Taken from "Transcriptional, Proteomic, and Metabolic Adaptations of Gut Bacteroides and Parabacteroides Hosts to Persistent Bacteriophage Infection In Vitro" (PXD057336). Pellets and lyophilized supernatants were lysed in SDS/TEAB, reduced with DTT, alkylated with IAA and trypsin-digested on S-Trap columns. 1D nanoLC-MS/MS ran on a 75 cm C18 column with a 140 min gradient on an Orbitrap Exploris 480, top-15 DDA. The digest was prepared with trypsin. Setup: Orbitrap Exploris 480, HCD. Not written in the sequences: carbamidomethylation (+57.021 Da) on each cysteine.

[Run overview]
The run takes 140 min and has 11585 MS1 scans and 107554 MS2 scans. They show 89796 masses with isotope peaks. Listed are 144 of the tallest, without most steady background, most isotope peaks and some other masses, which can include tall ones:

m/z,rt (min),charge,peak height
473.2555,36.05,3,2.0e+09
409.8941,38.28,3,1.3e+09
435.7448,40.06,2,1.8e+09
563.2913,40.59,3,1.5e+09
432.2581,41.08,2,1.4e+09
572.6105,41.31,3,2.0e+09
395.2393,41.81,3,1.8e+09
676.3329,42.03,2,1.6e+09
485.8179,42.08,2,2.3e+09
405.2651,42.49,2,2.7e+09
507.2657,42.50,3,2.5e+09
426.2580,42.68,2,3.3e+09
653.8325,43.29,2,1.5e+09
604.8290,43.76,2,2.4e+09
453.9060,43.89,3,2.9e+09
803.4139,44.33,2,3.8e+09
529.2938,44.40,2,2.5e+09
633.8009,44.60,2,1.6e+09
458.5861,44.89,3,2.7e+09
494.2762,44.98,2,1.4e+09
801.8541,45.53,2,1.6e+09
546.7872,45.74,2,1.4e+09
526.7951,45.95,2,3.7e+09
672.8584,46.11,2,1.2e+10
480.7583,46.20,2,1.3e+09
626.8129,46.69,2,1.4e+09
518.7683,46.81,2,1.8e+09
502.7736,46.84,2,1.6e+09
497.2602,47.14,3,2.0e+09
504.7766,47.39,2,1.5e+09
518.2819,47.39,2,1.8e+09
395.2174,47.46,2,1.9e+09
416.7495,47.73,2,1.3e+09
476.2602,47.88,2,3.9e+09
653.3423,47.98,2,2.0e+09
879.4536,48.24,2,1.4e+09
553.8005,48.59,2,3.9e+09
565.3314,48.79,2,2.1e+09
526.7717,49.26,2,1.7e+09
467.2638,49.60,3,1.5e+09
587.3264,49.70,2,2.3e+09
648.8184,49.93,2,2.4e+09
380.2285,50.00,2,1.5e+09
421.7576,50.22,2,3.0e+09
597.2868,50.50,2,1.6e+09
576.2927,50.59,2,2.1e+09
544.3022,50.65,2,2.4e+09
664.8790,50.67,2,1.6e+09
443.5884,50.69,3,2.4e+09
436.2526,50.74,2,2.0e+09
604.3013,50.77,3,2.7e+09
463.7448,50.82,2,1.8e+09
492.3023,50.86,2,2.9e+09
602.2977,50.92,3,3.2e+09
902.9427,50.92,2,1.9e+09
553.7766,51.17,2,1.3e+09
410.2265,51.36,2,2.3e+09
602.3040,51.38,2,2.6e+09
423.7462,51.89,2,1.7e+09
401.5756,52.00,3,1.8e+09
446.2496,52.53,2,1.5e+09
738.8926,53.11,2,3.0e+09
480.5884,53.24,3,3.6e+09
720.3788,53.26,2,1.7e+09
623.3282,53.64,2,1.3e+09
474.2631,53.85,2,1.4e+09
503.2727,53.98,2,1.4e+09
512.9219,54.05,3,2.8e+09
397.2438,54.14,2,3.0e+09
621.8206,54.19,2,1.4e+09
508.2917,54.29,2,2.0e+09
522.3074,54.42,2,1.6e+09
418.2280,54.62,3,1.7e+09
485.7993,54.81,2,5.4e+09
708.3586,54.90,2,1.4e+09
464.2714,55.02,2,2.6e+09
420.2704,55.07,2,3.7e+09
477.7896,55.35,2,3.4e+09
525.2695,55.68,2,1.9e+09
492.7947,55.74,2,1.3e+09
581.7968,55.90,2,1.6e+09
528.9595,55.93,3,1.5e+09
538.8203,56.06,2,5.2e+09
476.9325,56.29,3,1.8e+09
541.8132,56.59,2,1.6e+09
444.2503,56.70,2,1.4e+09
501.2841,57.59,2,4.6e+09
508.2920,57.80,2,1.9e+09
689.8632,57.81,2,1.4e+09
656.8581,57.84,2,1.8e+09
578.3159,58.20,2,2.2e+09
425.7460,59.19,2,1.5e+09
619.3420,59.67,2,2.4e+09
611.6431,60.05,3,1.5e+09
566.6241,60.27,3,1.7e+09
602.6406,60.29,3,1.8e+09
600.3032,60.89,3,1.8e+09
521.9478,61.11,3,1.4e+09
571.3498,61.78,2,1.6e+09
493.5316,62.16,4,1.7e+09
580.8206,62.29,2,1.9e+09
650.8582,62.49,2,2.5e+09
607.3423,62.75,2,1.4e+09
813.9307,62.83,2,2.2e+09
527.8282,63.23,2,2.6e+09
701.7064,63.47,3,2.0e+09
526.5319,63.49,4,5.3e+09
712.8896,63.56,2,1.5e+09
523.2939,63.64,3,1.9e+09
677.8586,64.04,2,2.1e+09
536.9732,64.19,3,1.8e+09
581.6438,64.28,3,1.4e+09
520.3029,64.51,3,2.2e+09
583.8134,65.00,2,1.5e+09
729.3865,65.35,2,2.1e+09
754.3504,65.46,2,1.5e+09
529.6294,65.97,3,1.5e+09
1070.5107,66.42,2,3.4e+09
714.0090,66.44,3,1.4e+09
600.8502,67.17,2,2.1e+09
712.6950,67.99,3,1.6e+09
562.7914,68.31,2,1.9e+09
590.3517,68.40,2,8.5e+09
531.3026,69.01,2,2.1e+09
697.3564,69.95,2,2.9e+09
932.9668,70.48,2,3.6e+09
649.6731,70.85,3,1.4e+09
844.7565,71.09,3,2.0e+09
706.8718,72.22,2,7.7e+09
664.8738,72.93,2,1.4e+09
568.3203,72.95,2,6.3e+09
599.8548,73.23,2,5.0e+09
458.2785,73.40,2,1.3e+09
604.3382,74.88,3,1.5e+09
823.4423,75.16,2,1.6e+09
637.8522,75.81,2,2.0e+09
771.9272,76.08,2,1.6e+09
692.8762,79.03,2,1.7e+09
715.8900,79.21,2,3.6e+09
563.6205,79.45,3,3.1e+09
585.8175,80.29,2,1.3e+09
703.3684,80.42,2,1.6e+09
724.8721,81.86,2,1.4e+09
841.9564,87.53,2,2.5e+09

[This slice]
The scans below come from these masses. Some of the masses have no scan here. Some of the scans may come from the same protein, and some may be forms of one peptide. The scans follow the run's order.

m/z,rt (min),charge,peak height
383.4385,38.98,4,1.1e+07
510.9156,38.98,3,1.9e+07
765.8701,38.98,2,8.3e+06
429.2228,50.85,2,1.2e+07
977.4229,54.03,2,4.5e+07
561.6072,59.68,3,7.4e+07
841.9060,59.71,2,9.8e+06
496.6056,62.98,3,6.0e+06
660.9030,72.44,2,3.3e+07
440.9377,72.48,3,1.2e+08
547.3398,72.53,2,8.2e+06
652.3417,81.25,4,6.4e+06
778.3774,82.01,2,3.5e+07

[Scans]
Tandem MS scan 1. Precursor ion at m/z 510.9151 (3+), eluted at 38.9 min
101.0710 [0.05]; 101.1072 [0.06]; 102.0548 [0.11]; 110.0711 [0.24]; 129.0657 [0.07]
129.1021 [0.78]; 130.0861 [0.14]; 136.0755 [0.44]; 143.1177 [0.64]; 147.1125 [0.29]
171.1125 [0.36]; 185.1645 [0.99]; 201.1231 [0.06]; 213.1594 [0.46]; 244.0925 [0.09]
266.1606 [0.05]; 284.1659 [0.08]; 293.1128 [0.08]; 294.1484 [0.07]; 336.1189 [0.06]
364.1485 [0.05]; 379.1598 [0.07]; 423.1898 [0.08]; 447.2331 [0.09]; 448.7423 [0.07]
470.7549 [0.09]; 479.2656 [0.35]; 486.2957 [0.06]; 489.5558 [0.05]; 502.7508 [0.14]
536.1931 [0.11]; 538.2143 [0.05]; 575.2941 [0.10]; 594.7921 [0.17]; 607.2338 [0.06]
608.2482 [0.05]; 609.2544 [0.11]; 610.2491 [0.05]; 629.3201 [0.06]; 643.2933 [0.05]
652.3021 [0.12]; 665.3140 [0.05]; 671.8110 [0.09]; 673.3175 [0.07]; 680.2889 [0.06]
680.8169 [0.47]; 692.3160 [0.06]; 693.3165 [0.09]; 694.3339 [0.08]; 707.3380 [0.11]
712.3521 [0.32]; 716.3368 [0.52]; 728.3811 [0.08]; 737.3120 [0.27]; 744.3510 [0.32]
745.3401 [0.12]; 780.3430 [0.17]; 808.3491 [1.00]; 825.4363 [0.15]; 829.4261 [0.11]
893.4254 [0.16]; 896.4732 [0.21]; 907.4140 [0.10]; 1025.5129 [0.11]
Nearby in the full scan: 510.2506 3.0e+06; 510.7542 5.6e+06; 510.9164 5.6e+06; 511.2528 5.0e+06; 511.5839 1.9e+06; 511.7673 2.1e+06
Ions assigned: 147.1125 (y1+ +K), 447.2331 (y3+ +YH), 575.2941 (y4+ +Q), 712.3521 (y5+ +H), 825.4363 (y6+ +I), 896.4732 (y7+ +A), 448.7423 (y7++), 1025.5129 (y8+ +E), 594.7921 (y9++ +Y), 652.3021 (y10++ +D), 680.8169 (y11++ +G), 716.3368 (y12++ +A), 171.1125 (b2+ +VA), 129.1021 (y1-H2O+), 130.0861 (y1-NH3+), 266.1606 (y2-H2O+), 671.8110 (y11-H2O++), 143.1177 (a2+), 244.0925 (internal AGD), 336.1189 (internal GDY), 364.1485 (internal YEA), 101.0710 (Q immonium), 101.1072 (K immonium), 102.0548 (E immonium), 110.0711 (H immonium), 136.0755 (Y immonium)
Rank 1: VAGDYEAIHQYHK 0.99
Probably co-isolated: LVAGAADM(+15.99)EK, charge 2, m/z 510.75; its peaks: 213.1594 (b2+), 423.1898 (y3+), 538.2143 (y4+), 609.2544 (y5+), 680.2889 (y6+), 737.3120 (y7+), 808.3491 (y8+), 907.4140 (y9+)

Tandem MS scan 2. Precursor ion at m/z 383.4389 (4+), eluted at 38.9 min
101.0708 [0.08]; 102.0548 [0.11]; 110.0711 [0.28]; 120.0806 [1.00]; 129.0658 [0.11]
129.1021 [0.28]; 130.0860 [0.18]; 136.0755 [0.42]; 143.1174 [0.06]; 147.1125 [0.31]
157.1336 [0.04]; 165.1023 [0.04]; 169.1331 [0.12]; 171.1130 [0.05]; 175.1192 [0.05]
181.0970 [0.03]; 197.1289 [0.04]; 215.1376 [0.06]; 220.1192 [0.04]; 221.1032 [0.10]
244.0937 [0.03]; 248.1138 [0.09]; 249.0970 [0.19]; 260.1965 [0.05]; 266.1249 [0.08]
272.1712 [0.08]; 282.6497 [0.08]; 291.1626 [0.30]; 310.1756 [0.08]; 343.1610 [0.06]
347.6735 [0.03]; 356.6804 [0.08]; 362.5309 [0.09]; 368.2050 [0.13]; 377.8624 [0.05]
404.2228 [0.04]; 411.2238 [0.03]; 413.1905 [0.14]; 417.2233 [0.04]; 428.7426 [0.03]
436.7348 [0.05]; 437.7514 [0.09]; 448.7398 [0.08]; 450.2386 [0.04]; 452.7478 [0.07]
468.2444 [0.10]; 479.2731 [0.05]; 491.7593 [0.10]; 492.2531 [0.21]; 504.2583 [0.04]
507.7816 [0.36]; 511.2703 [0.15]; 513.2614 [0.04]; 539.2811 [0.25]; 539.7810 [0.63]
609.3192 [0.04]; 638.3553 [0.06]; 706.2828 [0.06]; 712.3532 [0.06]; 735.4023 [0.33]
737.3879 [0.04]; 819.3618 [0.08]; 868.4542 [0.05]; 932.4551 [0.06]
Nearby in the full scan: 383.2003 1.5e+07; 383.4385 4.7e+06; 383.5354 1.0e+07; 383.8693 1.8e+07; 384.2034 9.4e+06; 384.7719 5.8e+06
The same neutral mass as scan 1, in a different charge state and at about the same time. Recurring here: that scan's b2+, y1+, y5+ and y7++.
Ions assigned: 147.1125 (y1+ +K), 712.3532 (y5+), 356.6804 (y5++), 448.7398 (y7++ +AI), 513.2614 (y8++ +E), 171.1130 (b2+ +VA), 343.1610 (b4+ +GD), 129.1021 (y1-H2O+), 130.0860 (y1-NH3+), 504.2583 (y8-H2O++), 143.1174 (a2+), 244.0937 (internal AGD), 101.0708 (Q immonium), 102.0548 (E immonium), 110.0711 (H immonium), 136.0755 (Y immonium)
Rank 1: VAGDYEAIHQYHK 0.98
Probably co-isolated: FQHPVAGTYK, charge 3, m/z 383.20; its peaks: 310.1756 (y2+), 411.2238 (y3+), 413.1905 (b3+), 468.2444 (y4+), 539.2811 (y5+), 638.3553 (y6+), 735.4023 (y7+)

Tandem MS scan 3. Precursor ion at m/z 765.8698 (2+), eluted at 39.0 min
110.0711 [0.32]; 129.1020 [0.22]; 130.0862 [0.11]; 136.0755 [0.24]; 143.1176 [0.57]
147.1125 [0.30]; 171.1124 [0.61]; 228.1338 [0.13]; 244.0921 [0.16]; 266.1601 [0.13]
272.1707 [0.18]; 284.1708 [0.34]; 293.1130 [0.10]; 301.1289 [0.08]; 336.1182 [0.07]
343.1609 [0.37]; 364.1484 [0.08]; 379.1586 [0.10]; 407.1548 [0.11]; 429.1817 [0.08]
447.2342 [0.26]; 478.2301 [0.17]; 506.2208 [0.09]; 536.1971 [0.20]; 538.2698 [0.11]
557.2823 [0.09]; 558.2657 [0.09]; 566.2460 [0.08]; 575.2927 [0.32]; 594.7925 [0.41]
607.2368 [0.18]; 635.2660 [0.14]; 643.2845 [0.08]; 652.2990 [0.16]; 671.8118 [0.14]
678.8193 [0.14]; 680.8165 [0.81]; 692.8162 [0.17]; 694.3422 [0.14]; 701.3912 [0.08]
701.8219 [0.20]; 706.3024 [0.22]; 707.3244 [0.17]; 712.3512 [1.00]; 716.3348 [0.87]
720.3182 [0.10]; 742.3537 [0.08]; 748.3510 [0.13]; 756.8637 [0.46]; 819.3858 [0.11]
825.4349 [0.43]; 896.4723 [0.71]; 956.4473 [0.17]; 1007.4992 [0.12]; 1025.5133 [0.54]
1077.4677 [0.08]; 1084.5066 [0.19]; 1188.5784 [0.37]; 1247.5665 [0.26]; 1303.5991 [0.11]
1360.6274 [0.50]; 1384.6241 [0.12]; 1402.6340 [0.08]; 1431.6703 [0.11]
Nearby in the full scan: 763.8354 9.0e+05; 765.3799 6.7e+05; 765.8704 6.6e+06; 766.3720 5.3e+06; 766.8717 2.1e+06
The same neutral mass as scan 2, in a different charge state and at about the same time. The peaks in common include that scan's b2+, b4+, y1+ and y5+.
Ions assigned: 147.1125 (y1+ +K), 284.1708 (y2+ +H), 447.2342 (y3+ +Y), 575.2927 (y4+ +Q), 712.3512 (y5+ +H), 825.4349 (y6+ +I), 896.4723 (y7+ +A), 1025.5133 (y8+ +E), 1188.5784 (y9+ +Y), 594.7925 (y9++), 1303.5991 (y10+ +D), 1360.6274 (y11+ +G), 680.8165 (y11++), 1431.6703 (y12+ +A), 716.3348 (y12++), 171.1124 (b2+ +VA), 228.1338 (b3+ +G), 343.1609 (b4+ +D), 506.2208 (b5+ +Y), 635.2660 (b6+ +E), 706.3024 (b7+ +A), 819.3858 (b8+ +I), 956.4473 (b9+ +H), 1084.5066 (b10+ +Q), 1247.5665 (b11+ +Y), 1384.6241 (b12+ +H), 692.8162 (b12++), 129.1020 (y1-H2O+), 130.0862 (y1-NH3+), 266.1601 (y2-H2O+), 557.2823 (y4-H2O+), 558.2657 (y4-NH3+), 1007.4992 (y8-H2O+), 671.8118 (y11-H2O++), 707.3244 (y12-H2O++), 143.1176 (a2+), 478.2301 (a5+), 756.8637 (precursor-H2O++), 244.0921 (internal AGD), 293.1130 (internal YE), 301.1289 (internal YH), 336.1182 (internal GDY), 364.1484 (internal YEA), 407.1548 (internal AGDY), 566.2460 (internal HQYH), 110.0711 (H immonium), 136.0755 (Y immonium)
Rank 1: VAGDYEAIHQYHK 0.99

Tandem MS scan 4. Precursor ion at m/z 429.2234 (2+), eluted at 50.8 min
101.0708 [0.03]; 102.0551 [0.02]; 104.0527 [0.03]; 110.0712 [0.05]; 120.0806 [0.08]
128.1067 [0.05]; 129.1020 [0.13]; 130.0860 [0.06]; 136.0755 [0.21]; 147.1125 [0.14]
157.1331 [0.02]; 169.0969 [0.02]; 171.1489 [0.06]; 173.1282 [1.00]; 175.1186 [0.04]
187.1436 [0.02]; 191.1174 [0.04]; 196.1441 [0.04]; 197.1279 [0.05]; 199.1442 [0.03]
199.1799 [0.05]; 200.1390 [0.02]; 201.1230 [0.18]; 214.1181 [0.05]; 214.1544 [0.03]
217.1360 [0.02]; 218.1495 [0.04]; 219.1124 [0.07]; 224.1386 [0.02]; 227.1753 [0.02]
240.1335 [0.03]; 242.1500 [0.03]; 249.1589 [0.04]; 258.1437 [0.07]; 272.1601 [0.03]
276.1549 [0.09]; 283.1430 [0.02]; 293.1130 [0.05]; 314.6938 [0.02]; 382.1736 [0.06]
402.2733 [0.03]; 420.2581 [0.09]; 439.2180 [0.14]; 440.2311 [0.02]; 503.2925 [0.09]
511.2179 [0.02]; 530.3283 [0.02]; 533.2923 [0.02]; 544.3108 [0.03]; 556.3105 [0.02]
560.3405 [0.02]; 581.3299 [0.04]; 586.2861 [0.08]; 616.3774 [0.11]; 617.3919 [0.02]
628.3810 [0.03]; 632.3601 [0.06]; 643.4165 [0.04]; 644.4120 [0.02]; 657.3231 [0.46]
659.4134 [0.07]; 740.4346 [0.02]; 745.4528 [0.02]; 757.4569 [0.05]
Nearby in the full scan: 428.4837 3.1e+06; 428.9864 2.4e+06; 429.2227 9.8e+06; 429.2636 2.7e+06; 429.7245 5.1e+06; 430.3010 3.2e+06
Ions assigned: 147.1125 (y1+ +K), 276.1549 (y2+ +E), 439.2180 (y3+ +Y), 586.2861 (y4+ +F), 657.3231 (y5+ +A), 201.1230 (b2+ +SI), 272.1601 (b3+ +A), 129.1020 (y1-H2O+), 130.0860 (y1-NH3+), 258.1437 (y2-H2O+), 173.1282 (a2+), 191.1174 (internal AF-CO), 219.1124 (internal AF), 293.1130 (internal YE), 382.1736 (internal AFY), 511.2179 (internal AFYE), 102.0551 (E immonium), 120.0806 (F immonium), 136.0755 (Y immonium)
Rank 1: SIAFYEK 0.98

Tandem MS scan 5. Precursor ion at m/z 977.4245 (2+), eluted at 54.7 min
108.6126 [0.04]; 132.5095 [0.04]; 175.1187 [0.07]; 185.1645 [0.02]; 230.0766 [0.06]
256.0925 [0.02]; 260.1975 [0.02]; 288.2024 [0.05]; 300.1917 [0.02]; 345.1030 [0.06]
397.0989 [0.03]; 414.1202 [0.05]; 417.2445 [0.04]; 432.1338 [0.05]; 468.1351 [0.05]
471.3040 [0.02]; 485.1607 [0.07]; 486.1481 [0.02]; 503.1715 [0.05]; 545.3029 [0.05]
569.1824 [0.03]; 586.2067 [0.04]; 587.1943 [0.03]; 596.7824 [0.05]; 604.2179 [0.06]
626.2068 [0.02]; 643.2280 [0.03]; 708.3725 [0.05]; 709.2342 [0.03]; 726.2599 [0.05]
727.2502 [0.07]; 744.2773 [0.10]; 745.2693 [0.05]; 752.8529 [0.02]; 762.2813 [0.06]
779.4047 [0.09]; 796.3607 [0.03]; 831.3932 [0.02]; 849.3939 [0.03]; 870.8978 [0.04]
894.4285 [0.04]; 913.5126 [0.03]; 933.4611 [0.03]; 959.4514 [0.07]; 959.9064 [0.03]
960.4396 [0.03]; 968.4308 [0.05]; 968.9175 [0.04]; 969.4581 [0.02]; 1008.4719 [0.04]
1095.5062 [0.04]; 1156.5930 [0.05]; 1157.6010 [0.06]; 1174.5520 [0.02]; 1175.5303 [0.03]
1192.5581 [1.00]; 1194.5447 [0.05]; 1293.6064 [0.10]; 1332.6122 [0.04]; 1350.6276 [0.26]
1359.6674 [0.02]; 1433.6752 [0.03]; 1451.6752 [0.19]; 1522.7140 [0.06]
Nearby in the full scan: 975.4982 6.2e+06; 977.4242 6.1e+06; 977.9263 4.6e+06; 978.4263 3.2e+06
Ions assigned: 175.1187 (y1+ +R), 288.2024 (y2+ +I), 417.2445 (y3+ +E), 545.3029 (y4+ +Q), 708.3725 (y5+ +Y), 779.4047 (y6+ +A), 894.4285 (y7+ +D), 1008.4719 (y8+ +N), 1095.5062 (y9+ +S), 1192.5581 (y10+ +P), 596.7824 (y10++), 1293.6064 (y11+ +T), 1350.6276 (y12+ +G), 1451.6752 (y13+ +T), 1522.7140 (y14+ +A), 230.0766 (b2+ +DN), 345.1030 (b3+ +D), 432.1338 (b4+ +S), 503.1715 (b5+ +A), 604.2179 (b6+ +T), 762.2813 (b8+ +GT), 1174.5520 (y10-H2O+), 1175.5303 (y10-NH3+), 1332.6122 (y12-H2O+), 1433.6752 (y13-H2O+), 752.8529 (y14-H2O++), 414.1202 (b4-H2O+), 485.1607 (b5-H2O+), 486.1481 (b5-NH3+), 586.2067 (b6-H2O+), 587.1943 (b6-NH3+), 643.2280 (b7-H2O+), 744.2773 (b8-H2O+), 745.2693 (b8-NH3+), 968.9175 (precursor-NH3++)
Rank 1: DNDSATGTPSNDAYQEIR 0.99

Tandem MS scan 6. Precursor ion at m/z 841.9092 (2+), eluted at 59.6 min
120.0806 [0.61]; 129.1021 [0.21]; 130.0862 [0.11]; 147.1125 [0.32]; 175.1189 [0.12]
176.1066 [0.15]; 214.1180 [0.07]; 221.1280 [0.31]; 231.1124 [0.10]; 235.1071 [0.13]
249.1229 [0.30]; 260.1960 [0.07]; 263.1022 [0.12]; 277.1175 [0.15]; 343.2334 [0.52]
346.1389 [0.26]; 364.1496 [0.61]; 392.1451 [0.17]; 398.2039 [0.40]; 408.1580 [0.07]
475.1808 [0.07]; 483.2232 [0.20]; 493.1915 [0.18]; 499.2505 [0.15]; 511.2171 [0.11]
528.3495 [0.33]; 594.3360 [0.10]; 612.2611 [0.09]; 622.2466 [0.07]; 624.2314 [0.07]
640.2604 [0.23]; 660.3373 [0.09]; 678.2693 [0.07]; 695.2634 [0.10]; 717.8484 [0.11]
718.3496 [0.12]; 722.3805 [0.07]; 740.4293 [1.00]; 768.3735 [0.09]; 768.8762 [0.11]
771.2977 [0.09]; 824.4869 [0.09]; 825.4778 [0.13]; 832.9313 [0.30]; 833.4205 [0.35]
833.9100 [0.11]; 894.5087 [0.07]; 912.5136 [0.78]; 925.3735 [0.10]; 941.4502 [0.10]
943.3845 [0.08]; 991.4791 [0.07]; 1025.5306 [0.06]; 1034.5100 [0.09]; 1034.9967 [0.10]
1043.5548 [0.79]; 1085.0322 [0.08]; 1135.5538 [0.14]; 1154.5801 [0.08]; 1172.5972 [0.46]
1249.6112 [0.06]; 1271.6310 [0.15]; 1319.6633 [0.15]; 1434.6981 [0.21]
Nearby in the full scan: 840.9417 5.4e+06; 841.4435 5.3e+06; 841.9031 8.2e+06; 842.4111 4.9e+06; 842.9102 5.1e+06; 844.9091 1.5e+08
Ions assigned: 147.1125 (y1+ +K), 343.2334 (y3+ +PV), 528.3495 (y5+ +GK), 740.4293 (y7+ +PD), 912.5136 (y9+ +AT), 1043.5548 (y10+ +M), 1172.5972 (y11+ +E), 1319.6633 (y12+ +F), 660.3373 (y12++), 1434.6981 (y13+ +D), 717.8484 (y13++), 768.3735 (y14++ +T), 249.1229 (b2+ +FT), 364.1496 (b3+ +D), 511.2171 (b4+ +F), 640.2604 (b5+ +E), 771.2977 (b6+ +M), 943.3845 (b8+ +AT), 129.1021 (y1-H2O+), 130.0862 (y1-NH3+), 894.5087 (y9-H2O+), 1154.5801 (y11-H2O+), 231.1124 (b2-H2O+), 346.1389 (b3-H2O+), 622.2466 (b5-H2O+), 925.3735 (b8-H2O+), 221.1280 (a2+), 483.2232 (a4+), 612.2611 (a5+), 235.1071 (internal DF-CO), 263.1022 (internal DF), 277.1175 (internal FE), 392.1451 (internal DFE), 398.2039 (internal PDGK), 408.1580 (internal FEM), 493.1915 (internal TDFE), 120.0806 (F immonium), 718.3496 (y13++ isotope), 768.8762 (y14++ isotope)
Rank 1: FTDFEMATPDGKPVK 0.99

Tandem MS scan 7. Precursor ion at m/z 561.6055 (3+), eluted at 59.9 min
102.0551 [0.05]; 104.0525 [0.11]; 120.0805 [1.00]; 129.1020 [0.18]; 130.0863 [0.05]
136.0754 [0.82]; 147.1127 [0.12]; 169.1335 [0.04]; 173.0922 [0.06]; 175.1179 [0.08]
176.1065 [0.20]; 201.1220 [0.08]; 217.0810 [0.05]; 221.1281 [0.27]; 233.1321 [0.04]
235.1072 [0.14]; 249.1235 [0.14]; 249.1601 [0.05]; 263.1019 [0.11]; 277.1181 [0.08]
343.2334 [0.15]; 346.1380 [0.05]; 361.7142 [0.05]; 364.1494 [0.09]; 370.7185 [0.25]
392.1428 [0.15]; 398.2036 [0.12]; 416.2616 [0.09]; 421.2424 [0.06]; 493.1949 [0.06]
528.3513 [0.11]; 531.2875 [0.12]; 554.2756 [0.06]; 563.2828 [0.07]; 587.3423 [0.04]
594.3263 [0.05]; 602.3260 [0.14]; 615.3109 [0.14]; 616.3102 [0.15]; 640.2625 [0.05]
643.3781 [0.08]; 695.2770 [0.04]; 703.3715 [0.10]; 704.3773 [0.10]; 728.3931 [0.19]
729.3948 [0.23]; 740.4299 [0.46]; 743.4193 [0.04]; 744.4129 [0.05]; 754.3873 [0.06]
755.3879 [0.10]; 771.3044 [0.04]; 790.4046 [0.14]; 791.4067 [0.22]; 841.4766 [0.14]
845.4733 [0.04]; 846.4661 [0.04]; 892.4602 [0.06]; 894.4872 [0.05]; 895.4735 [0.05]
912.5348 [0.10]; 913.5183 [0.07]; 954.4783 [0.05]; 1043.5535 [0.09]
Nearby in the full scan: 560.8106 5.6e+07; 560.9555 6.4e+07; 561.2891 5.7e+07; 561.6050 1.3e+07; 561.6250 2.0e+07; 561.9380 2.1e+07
Same neutral mass as scan 6, at another charge and at about the same time. Shared peaks include that scan's b3+, b5+, b6+, y1+, y3+, y5+, y7+ and y10+.
Ions assigned: 147.1127 (y1+ +K), 343.2334 (y3+ +PV), 528.3513 (y5+ +GK), 643.3781 (y6+ +D), 740.4299 (y7+ +P), 370.7185 (y7++), 841.4766 (y8+ +T), 421.2424 (y8++), 1043.5535 (y10+ +MA), 249.1235 (b2+ +FT), 364.1494 (b3+ +D), 640.2625 (b5+ +FE), 771.3044 (b6+ +M), 129.1020 (y1-H2O+), 130.0863 (y1-NH3+), 361.7142 (y7-H2O++), 346.1380 (b3-H2O+), 221.1281 (a2+), 173.0922 (internal AT), 217.0810 (internal TD), 235.1072 (internal DF-CO), 263.1019 (internal DF), 277.1181 (internal FE), 392.1428 (internal DFE), 398.2036 (internal PDGK), 493.1949 (internal TDFE), 594.3263 (internal PDGKPV), 102.0551 (E immonium), 104.0525 (M immonium), 120.0805 (F immonium)
Rank 1: FTDFEMATPDGKPVK 0.99
Probably co-isolated: KGGSLGDLYSTADLQR, charge 3, m/z 560.95; its peaks: 175.1179 (y1+), 416.2616 (y3+), 531.2875 (y4+), 602.3260 (y5+), 615.3109 (b7+), 703.3715 (y6+), 728.3931 (b8+), 790.4046 (y7+)

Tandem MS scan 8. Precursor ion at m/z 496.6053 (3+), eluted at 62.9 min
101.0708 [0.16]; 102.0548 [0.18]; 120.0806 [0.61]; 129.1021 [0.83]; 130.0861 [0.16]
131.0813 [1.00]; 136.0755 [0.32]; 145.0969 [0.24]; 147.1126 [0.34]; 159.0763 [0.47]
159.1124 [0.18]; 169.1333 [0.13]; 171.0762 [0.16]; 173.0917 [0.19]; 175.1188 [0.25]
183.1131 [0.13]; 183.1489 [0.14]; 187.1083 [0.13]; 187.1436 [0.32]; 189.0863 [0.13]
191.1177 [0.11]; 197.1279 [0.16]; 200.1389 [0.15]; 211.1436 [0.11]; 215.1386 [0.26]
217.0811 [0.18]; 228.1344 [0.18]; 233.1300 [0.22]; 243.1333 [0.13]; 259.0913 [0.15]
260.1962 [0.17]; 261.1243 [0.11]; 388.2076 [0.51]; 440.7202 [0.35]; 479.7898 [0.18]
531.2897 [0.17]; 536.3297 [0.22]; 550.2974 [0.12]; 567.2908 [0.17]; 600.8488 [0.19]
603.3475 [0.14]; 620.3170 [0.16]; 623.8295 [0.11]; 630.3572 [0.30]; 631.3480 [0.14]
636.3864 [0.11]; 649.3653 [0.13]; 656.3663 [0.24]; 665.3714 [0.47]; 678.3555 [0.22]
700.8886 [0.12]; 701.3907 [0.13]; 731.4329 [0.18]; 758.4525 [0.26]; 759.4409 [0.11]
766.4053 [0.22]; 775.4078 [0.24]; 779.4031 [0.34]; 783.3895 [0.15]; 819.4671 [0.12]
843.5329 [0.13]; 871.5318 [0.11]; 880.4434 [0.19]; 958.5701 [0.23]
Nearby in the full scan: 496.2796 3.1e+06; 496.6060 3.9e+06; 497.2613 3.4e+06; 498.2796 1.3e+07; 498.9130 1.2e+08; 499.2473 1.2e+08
Ions assigned: 175.1188 (y1+ +R), 630.3572 (y5+), 758.4525 (y6+ +K), 871.5318 (y7+ +L), 958.5701 (y8+ +S), 479.7898 (y8++), 536.3297 (y9++ +L), 600.8488 (y10++ +E), 665.3714 (y11++ +E), 700.8886 (y12++ +A), 159.0763 (b2+ +SA), 656.3663 (y11-H2O++), 131.0813 (a2+), 102.0548 (E immonium), 701.3907 (y12++ isotope)
Rank 1: SAEELSLKNDLLR 0.99

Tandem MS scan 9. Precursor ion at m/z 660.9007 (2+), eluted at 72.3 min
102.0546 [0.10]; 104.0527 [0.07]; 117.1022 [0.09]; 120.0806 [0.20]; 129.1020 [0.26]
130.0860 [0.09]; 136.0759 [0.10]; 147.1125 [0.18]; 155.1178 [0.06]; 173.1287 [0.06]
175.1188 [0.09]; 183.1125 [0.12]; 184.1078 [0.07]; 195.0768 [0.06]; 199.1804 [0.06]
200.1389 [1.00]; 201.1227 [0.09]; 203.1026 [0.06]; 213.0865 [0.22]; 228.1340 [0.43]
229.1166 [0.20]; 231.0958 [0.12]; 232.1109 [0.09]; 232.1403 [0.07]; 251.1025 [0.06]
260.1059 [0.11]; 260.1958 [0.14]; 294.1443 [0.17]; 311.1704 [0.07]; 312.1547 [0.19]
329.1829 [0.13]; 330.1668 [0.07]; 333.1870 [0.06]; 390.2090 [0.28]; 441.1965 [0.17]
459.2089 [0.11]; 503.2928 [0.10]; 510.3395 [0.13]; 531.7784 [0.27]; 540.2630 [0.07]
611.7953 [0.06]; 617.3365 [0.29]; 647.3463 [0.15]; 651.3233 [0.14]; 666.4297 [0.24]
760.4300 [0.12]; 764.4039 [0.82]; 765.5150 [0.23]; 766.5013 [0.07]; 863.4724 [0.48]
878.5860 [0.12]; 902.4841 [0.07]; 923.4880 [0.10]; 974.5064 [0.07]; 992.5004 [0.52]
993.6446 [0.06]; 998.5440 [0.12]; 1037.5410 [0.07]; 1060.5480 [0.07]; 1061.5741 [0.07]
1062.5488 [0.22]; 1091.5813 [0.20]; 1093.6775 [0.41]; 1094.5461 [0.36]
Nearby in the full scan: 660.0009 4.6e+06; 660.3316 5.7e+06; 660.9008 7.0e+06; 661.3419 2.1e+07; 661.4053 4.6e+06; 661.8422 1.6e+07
Ions assigned: 147.1125 (y1+ +K), 260.1958 (y2+ +L), 510.3395 (y4+ +HL), 666.4297 (y6+ +GV), 878.5860 (y8+ +LV), 1093.6775 (y10+ +TN), 228.1340 (b2+ +NI), 329.1829 (b3+ +T), 129.1020 (y1-H2O+), 130.0860 (y1-NH3+), 311.1704 (b3-H2O+), 312.1547 (b3-NH3+), 200.1389 (a2+)
Rank 1: NITNLVGVHLLK 0.99
Probably co-isolated: NLGNYINSITGR, charge 2, m/z 661.34; its peaks: 175.1188 (y1+), 232.1403 (y2+), 333.1870 (y3+), 647.3463 (y6+), 760.4300 (y7+), 923.4880 (y8+), 1037.5410 (y9+)

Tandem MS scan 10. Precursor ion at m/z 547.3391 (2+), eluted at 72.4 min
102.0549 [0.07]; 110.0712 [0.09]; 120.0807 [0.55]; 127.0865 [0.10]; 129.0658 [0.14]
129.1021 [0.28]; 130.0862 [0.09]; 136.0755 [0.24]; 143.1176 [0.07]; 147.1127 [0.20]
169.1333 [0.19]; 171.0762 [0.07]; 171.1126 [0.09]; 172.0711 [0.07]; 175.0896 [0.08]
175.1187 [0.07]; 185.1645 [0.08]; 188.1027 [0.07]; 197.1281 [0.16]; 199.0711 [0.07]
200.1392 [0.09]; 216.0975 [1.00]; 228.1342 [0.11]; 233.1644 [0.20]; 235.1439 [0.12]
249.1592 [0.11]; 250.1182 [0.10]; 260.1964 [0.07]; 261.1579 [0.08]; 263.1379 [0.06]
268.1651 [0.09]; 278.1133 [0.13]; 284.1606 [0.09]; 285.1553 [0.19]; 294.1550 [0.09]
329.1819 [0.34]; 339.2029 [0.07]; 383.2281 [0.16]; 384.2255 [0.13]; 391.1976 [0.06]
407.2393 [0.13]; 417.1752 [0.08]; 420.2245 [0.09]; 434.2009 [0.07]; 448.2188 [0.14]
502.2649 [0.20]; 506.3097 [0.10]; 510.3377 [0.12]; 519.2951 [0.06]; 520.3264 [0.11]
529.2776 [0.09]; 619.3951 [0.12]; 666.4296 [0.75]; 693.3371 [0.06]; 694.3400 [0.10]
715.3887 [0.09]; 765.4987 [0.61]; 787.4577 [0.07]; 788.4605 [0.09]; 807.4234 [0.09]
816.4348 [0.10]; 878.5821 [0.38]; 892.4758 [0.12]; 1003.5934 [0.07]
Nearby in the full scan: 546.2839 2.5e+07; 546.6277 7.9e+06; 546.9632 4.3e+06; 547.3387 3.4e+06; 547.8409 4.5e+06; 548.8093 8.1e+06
Compared with scan 9, this peptide measures about 227.12 Da lighter. Recurring here: that scan's y1+, y2+, y4+, y6+ and y8+.
Ions assigned: 147.1127 (y1+ +K), 260.1964 (y2+ +L), 510.3377 (y4+ +HL), 666.4296 (y6+ +GV), 765.4987 (y7+ +V), 878.5821 (y8+ +L), 216.0975 (b2+ +TN), 329.1819 (b3+ +L), 129.1021 (y1-H2O+), 130.0862 (y1-NH3+), 199.0711 (b2-NH3+), 188.1027 (a2+), 294.1550 (internal GVH), 384.2255 (internal NLVG), 407.2393 (internal GVHL), 110.0712 (H immonium)
Rank 1: TNLVGVHLLK 0.99

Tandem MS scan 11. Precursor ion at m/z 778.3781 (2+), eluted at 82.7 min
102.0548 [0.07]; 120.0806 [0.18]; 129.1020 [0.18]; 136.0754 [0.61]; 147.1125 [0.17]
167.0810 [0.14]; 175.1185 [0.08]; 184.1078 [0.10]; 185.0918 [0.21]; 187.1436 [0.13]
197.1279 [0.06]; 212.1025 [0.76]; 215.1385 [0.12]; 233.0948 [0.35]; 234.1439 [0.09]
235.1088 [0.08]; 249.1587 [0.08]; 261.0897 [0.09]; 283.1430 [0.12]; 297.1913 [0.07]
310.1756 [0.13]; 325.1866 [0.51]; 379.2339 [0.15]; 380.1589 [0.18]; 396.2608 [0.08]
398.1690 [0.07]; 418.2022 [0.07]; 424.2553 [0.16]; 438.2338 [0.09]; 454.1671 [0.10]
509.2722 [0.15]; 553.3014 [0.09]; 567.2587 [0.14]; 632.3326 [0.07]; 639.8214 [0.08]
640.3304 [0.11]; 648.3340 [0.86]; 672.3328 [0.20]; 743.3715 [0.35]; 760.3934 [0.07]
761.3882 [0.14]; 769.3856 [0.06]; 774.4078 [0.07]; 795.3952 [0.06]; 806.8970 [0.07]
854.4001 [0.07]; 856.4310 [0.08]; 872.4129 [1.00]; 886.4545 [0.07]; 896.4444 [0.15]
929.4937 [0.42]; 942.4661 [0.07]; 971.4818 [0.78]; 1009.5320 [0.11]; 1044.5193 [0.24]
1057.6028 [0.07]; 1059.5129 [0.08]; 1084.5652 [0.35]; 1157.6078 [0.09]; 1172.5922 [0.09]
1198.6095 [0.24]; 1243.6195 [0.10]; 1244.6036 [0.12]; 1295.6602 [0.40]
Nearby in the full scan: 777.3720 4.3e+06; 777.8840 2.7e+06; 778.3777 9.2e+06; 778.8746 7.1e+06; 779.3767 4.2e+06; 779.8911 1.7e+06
Ions assigned: 147.1125 (y1+ +K), 310.1756 (y2+ +Y), 438.2338 (y3+ +Q), 509.2722 (y4+ +A), 672.3328 (y5+ +Y), 743.3715 (y6+ +A), 872.4129 (y7+ +E), 971.4818 (y8+ +V), 1084.5652 (y9+ +L), 1198.6095 (y10+ +N), 1295.6602 (y11+ +P), 648.3340 (y11++), 261.0897 (b2+ +EM), 129.1020 (y1-H2O+), 854.4001 (y7-H2O+), 639.8214 (y11-NH3++), 567.2587 (b5-H2O+), 102.0548 (a1+), 233.0948 (a2+), 184.1078 (internal PN-CO), 212.1025 (internal PN), 235.1088 (internal AY), 325.1866 (internal PNL), 424.2553 (internal PNLV), 136.0754 (Y immonium)
Rank 1: EMPNLVEAYAQYK 0.99

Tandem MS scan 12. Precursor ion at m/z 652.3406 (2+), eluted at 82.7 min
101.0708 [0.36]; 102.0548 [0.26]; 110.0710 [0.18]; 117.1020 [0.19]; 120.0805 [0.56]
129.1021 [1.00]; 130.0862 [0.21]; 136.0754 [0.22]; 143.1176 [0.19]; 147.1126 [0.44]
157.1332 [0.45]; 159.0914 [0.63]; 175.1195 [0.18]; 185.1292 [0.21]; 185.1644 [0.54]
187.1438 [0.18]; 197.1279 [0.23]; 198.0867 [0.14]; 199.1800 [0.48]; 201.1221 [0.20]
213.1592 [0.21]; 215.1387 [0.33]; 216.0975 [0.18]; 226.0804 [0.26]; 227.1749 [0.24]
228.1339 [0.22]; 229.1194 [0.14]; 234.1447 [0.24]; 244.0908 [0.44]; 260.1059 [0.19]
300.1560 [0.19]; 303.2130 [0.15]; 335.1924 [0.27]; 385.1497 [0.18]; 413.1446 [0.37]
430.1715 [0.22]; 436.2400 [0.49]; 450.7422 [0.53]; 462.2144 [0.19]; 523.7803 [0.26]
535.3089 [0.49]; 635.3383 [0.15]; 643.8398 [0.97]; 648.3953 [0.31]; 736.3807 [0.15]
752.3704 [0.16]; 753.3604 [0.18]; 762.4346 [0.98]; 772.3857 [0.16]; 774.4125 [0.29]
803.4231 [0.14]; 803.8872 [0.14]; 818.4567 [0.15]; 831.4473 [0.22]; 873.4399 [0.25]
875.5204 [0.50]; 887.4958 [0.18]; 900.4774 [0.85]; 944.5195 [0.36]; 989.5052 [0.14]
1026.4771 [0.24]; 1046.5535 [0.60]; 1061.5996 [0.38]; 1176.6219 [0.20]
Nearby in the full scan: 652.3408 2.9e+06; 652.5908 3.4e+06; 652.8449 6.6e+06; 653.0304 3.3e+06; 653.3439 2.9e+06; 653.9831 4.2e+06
Ions assigned: no assignments
Rank 1: no peptide assigned
Part of the spectrum fits: QDWLNIVTTSK, charge 2, m/z 652.85; its peaks: 147.1126 (y1+), 234.1447 (y2+), 244.0908 (b2+), 335.1924 (y3+), 430.1715 (b3+), 436.2400 (y4+), 535.3089 (y5+), 648.3953 (y6+), 762.4346 (y7+), 875.5204 (y8+), 1061.5996 (y9+), 1176.6219 (y10+)

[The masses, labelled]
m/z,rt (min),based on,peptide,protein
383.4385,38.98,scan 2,VAGDYEAIHQYHK,Glyoxalase family protein (A0A139KM82)
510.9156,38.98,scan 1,VAGDYEAIHQYHK,Glyoxalase family protein (A0A139KM82)
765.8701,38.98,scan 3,VAGDYEAIHQYHK,Glyoxalase family protein (A0A139KM82)
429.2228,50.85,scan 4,SIAFYEK,Glyoxalase family protein (A0A139KM82)
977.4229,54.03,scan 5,DNDSATGTPSNDAYQEIR,AhpC/TSA family protein (A0AB37MHX9)
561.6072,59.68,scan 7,FTDFEMATPDGKPVK,AhpC/TSA family protein (A0AB37MHX9)
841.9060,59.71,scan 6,FTDFEMATPDGKPVK,AhpC/TSA family protein (A0AB37MHX9)
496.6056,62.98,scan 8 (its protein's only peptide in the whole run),SAEELSLKNDLLR,srrB (rests on one peptide)
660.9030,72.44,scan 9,NITNLVGVHLLK,AhpC/TSA family protein (A0AB37MHX9)
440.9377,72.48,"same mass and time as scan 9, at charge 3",NITNLVGVHLLK,AhpC/TSA family protein (A0AB37MHX9)
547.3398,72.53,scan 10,TNLVGVHLLK,AhpC/TSA family protein (A0AB37MHX9)
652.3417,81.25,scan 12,not assigned,-
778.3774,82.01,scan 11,EMPNLVEAYAQYK,AhpC/TSA family protein (A0AB37MHX9)

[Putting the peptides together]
- Scans 1, 2, 3 and 4: 2 peptides of Glyoxalase family protein (HMPREF2531_05643, A0A139KM82, Bacteroides intestinalis). These scans cover residues 20-26 and 82-94 of its 125 residues.
- Scans 5, 6, 7, 9, 10 and 11: 5 peptides of AhpC/TSA family protein (DWZ32_01430, A0AB37MHX9, Bacteroides intestinalis). These scans cover residues 103-120, 172-183, 230-244 and 270-282 of its 364 residues.